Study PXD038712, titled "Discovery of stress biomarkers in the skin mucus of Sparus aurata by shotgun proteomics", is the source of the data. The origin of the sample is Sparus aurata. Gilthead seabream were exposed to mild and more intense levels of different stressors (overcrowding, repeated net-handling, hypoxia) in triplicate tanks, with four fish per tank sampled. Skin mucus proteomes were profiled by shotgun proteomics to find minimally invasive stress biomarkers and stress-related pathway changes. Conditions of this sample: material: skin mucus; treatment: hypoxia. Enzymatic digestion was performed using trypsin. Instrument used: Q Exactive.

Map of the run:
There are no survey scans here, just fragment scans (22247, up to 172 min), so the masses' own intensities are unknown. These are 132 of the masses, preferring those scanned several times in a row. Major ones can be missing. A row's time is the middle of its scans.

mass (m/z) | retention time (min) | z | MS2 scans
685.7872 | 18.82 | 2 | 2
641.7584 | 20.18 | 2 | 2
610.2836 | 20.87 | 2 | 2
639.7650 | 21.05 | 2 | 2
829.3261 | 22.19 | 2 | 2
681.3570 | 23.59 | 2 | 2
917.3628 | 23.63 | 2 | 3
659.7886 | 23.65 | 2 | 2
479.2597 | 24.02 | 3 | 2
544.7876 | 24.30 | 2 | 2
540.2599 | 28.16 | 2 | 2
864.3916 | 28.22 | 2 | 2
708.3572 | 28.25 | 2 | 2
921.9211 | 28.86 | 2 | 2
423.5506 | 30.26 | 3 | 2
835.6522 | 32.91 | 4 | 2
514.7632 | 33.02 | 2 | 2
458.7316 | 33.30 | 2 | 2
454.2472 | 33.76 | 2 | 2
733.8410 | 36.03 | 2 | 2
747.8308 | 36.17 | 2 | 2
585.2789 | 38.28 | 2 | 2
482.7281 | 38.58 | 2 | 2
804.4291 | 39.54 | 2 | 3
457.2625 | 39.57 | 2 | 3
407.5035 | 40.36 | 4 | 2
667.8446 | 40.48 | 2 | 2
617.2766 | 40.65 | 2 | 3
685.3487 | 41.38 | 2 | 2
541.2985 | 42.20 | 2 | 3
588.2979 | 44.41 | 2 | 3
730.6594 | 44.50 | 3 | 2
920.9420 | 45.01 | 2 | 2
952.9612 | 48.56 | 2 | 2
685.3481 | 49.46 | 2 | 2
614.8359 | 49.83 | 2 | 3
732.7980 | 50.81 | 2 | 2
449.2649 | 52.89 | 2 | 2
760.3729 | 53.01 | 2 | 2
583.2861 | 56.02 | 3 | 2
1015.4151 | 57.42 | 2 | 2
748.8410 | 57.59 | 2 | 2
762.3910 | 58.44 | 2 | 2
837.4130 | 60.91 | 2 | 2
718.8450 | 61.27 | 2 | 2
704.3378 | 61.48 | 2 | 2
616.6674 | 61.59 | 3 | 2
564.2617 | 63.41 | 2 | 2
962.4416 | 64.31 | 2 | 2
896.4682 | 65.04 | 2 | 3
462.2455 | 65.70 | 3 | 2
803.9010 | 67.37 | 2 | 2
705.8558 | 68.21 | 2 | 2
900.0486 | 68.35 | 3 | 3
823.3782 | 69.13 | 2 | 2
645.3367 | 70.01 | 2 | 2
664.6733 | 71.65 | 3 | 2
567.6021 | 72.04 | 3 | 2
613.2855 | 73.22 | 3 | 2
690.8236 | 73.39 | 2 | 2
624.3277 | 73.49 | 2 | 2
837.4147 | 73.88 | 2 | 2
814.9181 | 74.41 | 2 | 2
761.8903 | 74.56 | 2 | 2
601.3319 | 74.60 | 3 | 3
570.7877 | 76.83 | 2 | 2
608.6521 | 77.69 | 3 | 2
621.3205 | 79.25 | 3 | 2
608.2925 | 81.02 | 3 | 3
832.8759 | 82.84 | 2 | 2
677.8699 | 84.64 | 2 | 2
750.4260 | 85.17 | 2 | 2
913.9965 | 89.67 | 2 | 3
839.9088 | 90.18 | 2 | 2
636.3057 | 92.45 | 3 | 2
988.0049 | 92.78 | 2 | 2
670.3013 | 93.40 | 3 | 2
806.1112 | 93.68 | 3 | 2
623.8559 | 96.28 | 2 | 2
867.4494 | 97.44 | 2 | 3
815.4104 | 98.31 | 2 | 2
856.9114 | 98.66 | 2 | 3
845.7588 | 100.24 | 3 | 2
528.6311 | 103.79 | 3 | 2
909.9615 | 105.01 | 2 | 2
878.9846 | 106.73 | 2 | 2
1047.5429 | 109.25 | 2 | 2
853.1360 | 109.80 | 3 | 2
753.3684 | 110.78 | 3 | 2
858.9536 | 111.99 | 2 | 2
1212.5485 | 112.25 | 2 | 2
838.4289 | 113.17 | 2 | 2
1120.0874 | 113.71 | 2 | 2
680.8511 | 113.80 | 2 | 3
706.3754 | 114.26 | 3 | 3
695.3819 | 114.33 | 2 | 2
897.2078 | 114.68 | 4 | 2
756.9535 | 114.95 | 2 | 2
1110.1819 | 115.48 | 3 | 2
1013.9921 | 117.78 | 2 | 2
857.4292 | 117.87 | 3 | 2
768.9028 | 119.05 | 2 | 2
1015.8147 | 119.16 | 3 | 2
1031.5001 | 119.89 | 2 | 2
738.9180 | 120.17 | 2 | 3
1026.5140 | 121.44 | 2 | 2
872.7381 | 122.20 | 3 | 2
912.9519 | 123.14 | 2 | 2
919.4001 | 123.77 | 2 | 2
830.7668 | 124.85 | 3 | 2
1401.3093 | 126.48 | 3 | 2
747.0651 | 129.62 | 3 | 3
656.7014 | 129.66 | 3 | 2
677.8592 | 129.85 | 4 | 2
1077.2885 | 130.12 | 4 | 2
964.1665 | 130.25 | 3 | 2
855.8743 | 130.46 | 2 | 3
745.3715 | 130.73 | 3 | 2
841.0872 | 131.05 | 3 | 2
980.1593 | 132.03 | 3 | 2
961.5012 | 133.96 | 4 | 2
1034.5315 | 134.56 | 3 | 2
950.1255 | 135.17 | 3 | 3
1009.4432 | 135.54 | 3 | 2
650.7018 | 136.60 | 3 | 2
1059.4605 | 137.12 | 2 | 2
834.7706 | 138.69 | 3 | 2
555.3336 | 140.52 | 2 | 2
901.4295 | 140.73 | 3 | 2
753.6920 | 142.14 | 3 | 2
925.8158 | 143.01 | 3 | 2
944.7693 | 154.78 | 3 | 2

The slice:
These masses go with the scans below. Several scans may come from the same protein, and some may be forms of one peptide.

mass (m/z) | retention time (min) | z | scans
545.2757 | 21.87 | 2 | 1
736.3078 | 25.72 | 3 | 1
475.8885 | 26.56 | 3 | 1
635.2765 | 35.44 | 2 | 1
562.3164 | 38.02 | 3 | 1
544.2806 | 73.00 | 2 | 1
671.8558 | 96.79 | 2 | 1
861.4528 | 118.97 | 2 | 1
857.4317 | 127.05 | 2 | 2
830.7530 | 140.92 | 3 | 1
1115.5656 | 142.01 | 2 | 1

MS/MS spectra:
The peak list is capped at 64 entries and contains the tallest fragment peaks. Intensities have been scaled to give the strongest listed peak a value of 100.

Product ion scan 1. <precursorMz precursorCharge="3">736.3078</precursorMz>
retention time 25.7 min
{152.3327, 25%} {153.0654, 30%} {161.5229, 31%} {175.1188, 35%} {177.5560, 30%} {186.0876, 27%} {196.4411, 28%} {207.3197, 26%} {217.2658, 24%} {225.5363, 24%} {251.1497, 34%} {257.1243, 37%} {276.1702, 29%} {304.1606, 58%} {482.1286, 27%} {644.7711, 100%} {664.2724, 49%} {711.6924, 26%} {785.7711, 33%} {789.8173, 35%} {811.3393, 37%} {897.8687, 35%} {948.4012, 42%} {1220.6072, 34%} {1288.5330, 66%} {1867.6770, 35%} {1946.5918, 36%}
Identified fragments:
mz,ion
175.1188,y1 +R
304.1606,y2 +E
664.2724,y5 +AC[+57.0215]E
811.3393,y6 +F
948.4012,y7 +H
1288.5330,y10 +PEN
644.7711,y10++
186.0876,AGG internal
257.1243,AAGG internal
Likeliest peptide: AAAGGSSGASSDPENHFAC[+57.0215]EER, strong
Source protein: Ubiquitin carboxyl-terminal hydrolase 47 (USP47, A0A671XKK5)

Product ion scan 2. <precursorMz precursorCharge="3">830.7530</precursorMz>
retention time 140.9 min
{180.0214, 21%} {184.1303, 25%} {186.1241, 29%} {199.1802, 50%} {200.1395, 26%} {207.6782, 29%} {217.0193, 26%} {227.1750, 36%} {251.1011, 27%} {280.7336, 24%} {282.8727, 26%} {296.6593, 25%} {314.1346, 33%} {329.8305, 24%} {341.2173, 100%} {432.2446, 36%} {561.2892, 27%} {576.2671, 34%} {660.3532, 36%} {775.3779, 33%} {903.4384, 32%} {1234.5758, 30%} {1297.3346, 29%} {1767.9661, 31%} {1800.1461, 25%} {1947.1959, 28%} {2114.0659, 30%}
Identified fragments:
mz,ion
432.2446,y4
561.2892,y5 +E
660.3532,y6 +V
775.3779,y7 +D
903.4384,y8 +Q
227.1750,b2 +II
341.2173,b3 +N
199.1802,a2
314.1346,PTD internal
576.2671,PTDVY internal
Likeliest peptide: IINVPTDVYELGC[+57.0215]IQDVEDGLK, strong
Source protein: acetyl-CoA carboxylase (ACACA, A0A671UZ66)

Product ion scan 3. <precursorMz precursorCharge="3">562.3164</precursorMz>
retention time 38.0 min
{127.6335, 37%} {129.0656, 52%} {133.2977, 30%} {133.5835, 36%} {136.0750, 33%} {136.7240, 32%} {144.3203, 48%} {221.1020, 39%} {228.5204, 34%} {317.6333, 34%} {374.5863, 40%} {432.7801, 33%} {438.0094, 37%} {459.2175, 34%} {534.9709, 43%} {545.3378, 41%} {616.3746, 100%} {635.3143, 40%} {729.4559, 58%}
Identified fragments:
mz,ion
545.3378,y4
616.3746,y5 +A
729.4559,y6 +L
459.2175,QTQT internal
Likeliest peptide: QIQTQTQQLAELRK, weak
Source protein: Myosin-10-like (myh14, A0A671X426), if the peptide is right

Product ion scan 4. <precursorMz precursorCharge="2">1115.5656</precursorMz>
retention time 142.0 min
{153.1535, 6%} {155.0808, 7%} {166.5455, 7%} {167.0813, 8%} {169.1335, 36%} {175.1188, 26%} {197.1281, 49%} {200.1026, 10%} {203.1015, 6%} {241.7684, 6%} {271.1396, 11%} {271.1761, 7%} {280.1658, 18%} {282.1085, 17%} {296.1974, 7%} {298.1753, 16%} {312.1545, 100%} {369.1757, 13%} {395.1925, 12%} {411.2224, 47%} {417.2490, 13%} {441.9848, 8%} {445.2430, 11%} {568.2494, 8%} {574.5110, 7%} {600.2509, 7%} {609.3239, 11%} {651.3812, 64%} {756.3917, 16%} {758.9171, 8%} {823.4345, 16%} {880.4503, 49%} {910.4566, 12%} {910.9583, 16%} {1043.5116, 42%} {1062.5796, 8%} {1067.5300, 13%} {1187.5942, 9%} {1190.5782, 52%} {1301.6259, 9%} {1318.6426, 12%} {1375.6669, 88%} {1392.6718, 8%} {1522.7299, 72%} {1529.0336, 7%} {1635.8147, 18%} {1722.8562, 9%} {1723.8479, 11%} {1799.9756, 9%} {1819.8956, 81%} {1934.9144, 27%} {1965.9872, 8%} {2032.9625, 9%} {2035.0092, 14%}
Identified fragments:
mz,ion
175.1188,y1 +R
651.3812,y5
823.4345,y7 +GD
880.4503,y8 +G
1043.5116,y9 +Y
1190.5782,y10 +F
1318.6426,y11 +Q
1375.6669,y12 +G
1522.7299,y13 +F
1635.8147,y14 +L
1722.8562,y15 +S
1819.8956,y16 +P
910.4566,y16++
1934.9144,y17 +D
197.1281,b2 +VP
296.1974,b3 +V
411.2224,b4 +D
1187.5942,b11
271.1761,y2-NH3
1301.6259,y11-NH3
169.1335,a2
280.1658,PSL-H2O internal
298.1753,PSL internal
312.1545,PVD internal
445.2430,PSLF internal
609.3239,PVDPSL internal
910.9583,y16++ isotope
1723.8479,y15 isotope
Likeliest peptide: VPVDPSLFGQFYGGDSYIIR, very strong
Source protein: Gelsolin (GSN, A0A671U3D8)

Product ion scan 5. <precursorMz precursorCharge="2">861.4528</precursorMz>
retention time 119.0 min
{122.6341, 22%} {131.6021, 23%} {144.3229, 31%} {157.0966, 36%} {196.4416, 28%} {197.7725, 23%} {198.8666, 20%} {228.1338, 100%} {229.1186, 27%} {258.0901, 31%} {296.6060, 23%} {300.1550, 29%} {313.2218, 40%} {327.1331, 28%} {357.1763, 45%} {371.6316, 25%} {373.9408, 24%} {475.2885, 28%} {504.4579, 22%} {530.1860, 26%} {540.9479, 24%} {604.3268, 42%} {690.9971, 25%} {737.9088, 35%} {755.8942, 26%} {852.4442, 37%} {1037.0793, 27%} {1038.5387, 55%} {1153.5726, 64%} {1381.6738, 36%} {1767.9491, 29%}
Identified fragments:
mz,ion
475.2885,y4
604.3268,y5 +E
852.4442,y7 +TF
1038.5387,y9 +SV
1153.5726,y10 +D
1381.6738,y12 +DL
157.0966,b2 +VG
228.1338,b3 +A
300.1550,ALD internal
357.1763,GALD internal
Likeliest peptide: VGALDLDSVTFENTLK, very strong
Source protein: Thimet oligopeptidase (THOP1, A0A671VJU2)

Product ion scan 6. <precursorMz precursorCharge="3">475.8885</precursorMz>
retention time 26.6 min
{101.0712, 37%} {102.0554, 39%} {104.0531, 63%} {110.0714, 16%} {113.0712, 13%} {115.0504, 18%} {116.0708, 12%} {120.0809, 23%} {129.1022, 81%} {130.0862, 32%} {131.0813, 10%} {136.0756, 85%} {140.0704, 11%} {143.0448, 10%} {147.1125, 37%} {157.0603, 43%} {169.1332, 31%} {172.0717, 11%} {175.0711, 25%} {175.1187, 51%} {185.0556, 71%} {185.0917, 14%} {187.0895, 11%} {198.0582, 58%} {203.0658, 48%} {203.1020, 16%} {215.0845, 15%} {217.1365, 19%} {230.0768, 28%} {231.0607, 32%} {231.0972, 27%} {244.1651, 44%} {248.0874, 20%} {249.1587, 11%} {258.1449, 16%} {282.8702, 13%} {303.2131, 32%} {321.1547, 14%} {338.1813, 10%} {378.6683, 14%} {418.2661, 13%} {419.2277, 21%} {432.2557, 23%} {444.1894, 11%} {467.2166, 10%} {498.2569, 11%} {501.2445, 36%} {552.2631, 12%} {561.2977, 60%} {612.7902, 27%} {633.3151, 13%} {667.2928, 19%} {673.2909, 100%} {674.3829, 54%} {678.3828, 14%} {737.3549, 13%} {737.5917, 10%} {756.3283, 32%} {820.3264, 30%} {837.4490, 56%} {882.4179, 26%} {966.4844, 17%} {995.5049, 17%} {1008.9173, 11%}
Identified fragments:
mz,ion
175.1187,y1 +R
303.2131,y2 +K
432.2557,y3 +E
561.2977,y4 +E
674.3829,y5 +I
837.4490,y6 +Y
419.2277,y6++
966.4844,y7 +E
231.0607,b2 +DD
203.0658,a2
101.0712,imm Q
102.0554,imm E
136.0756,imm Y
Likeliest peptide: DDQTEYIEEKR, very strong
Source protein: Heat shock protein 90, alpha (cytosolic), class B member 1 (HSP90AB1, A0A671UEE4)

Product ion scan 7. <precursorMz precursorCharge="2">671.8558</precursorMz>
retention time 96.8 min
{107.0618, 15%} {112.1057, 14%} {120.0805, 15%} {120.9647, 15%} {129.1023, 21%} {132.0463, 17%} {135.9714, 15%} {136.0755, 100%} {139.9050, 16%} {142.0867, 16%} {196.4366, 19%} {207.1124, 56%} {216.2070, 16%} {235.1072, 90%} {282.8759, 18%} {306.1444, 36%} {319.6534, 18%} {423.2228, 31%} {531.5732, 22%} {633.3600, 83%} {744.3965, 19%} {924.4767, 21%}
Identified fragments:
mz,ion
423.2228,y3 +FEK
633.3600,y5 +PL
924.4767,y7 +YQ
235.1072,b2 +YA
306.1444,b3 +A
129.1023,y1-H2O
744.3965,y6-NH3
207.1124,a2
120.0805,imm F
136.0755,imm Y
Likeliest peptide: YAALYQPLFEK, very strong
Source protein: Nucleosome assembly protein 1-like 4a (nap1l4a, A0A671XFZ9)

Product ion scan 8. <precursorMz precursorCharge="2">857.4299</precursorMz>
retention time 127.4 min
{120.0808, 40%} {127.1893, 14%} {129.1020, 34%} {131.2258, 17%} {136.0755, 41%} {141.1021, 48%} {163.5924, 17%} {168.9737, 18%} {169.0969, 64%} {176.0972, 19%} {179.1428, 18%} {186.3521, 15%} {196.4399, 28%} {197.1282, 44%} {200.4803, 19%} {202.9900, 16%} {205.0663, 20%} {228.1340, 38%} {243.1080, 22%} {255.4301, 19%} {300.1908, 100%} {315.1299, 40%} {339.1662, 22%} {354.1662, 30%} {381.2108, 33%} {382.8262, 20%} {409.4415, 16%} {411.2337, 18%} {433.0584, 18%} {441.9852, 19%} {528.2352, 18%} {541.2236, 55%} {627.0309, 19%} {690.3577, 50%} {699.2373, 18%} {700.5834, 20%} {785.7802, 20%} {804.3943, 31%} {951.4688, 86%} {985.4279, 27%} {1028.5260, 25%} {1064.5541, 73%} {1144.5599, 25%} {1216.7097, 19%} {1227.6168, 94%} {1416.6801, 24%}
Identified fragments:
mz,ion
690.3577,y6
804.3943,y7 +N
951.4688,y8 +F
1064.5541,y9 +I
1227.6168,y10 +Y
228.1340,b2 +IN
339.1662,b4-NH3
243.1080,NAG internal
120.0808,imm F
136.0755,imm Y
Likeliest peptide: INAGMYIFNPSMLSR, strong
Source protein: mannose-1-phosphate guanylyltransferase (GMPPB, A0A671XWE4)

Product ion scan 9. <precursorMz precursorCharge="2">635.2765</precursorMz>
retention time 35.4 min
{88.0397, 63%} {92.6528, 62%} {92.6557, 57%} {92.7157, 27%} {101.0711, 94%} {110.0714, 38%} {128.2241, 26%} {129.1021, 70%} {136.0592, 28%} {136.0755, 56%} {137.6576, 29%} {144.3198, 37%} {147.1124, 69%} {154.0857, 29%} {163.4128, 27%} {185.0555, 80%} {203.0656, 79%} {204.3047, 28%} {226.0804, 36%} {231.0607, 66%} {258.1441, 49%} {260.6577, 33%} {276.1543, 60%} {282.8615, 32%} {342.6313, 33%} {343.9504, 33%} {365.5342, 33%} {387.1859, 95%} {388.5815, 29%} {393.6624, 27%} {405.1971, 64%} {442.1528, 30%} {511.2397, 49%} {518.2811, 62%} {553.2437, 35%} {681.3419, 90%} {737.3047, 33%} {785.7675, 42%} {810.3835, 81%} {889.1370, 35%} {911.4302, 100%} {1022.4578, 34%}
Against scan 6, the neutral mass is about 156.11 Da lighter. The peaks in common include scan 6's b2. Shifted by that mass: scan 6's y2 to 147.1124 (y1 here), y3 to 276.1543 (y2 here), y4 to 405.1971 (y3 here), y5 to 518.2811 (y4 here), y6 to 681.3419 (y5 here).
Identified fragments:
mz,ion
147.1124,y1 +K
276.1543,y2 +E
405.1971,y3 +E
518.2811,y4 +I
681.3419,y5 +Y
810.3835,y6 +E
911.4302,y7 +T
231.0607,b2 +DD
129.1021,y1-H2O
258.1441,y2-H2O
387.1859,y3-H2O
1022.4578,y8-NH3
511.2397,y8-H2O++
442.1528,b4-H2O
88.0397,a1
203.0656,a2
101.0711,imm Q
136.0755,imm Y
Likeliest peptide: DDQTEYIEEK, very strong
Source protein: Heat shock protein 90, alpha (cytosolic), class B member 1 (HSP90AB1, A0A671UEE4)

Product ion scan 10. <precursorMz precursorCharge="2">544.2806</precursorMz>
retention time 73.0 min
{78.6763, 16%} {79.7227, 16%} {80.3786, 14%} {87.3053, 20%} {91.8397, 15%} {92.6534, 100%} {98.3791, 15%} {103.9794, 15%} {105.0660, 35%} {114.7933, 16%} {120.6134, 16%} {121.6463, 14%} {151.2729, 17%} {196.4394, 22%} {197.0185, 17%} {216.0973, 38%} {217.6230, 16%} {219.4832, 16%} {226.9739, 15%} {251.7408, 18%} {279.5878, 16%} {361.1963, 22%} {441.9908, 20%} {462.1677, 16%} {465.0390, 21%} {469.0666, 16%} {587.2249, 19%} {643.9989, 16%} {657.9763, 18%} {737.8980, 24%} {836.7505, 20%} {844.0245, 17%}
Identified fragments:
mz,ion
361.1963,y2 +WR
216.0973,b2 +SQ
Likeliest peptide: SQLSVPDWR, strong
Source protein: Myosin-10-like (myh14, A0A671X426)

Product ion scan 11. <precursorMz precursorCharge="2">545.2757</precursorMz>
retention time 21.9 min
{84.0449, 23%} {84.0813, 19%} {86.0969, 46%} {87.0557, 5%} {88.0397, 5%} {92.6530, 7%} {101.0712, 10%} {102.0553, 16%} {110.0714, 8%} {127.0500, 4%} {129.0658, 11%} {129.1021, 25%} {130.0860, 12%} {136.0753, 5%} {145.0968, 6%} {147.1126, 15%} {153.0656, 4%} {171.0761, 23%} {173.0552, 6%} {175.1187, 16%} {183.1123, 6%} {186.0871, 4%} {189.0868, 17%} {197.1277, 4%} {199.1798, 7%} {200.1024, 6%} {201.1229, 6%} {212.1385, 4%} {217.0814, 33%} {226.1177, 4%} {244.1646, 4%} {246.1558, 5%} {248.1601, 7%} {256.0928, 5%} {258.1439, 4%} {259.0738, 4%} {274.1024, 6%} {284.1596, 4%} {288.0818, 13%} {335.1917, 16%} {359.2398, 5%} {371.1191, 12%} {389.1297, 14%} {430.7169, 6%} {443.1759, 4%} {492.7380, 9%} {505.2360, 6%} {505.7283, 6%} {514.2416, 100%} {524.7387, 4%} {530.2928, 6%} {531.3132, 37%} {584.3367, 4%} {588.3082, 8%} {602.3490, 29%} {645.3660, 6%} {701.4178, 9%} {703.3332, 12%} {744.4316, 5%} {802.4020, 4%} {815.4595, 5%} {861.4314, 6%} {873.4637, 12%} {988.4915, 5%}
Identified fragments:
mz,ion
147.1126,y1 +K
248.1601,y2 +T
335.1917,y3 +S
531.3132,y5 +PV
602.3490,y6 +A
701.4178,y7 +V
873.4637,y9 +GD
988.4915,y10 +N[+0.9840]
217.0814,b2 +TN[+0.9840]
274.1024,b3 +G
389.1297,b4 +D
129.1021,y1-H2O
130.0860,y1-NH3
584.3367,y6-H2O
256.0928,b3-H2O
371.1191,b4-H2O
189.0868,a2
284.1596,PVS internal
288.0818,N[+0.9840]GD internal
84.0813,imm K-NH3
88.0397,imm D
Likeliest peptide: TN[+0.9840]GDVAPVSTK, very strong
Source protein: SH3 domain containing 21 (sh3d21, A0A671XET6)

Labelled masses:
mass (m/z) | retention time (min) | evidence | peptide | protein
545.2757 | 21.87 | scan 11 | TN[+0.9840]GDVAPVSTK | sh3d21
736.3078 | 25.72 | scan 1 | AAAGGSSGASSDPENHFAC[+57.0215]EER | USP47
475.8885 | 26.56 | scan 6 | DDQTEYIEEKR | HSP90AB1
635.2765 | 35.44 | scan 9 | DDQTEYIEEK | HSP90AB1
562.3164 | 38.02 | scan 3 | QIQTQTQQLAELRK (uncertain) | myh14, if the peptide is right
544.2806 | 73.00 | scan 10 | SQLSVPDWR | myh14
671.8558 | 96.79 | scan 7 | YAALYQPLFEK | nap1l4a
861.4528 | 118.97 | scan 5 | VGALDLDSVTFENTLK | THOP1
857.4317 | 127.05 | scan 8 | INAGMYIFNPSMLSR | GMPPB
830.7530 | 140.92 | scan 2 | IINVPTDVYELGC[+57.0215]IQDVEDGLK | ACACA
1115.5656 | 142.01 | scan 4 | VPVDPSLFGQFYGGDSYIIR | GSN

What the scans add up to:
- Scans 6 and 9: 2 peptides of Heat shock protein 90, alpha (cytosolic), class B member 1 (HSP90AB1, A0A671UEE4). These scans cover residues 239-249 of its 782 residues.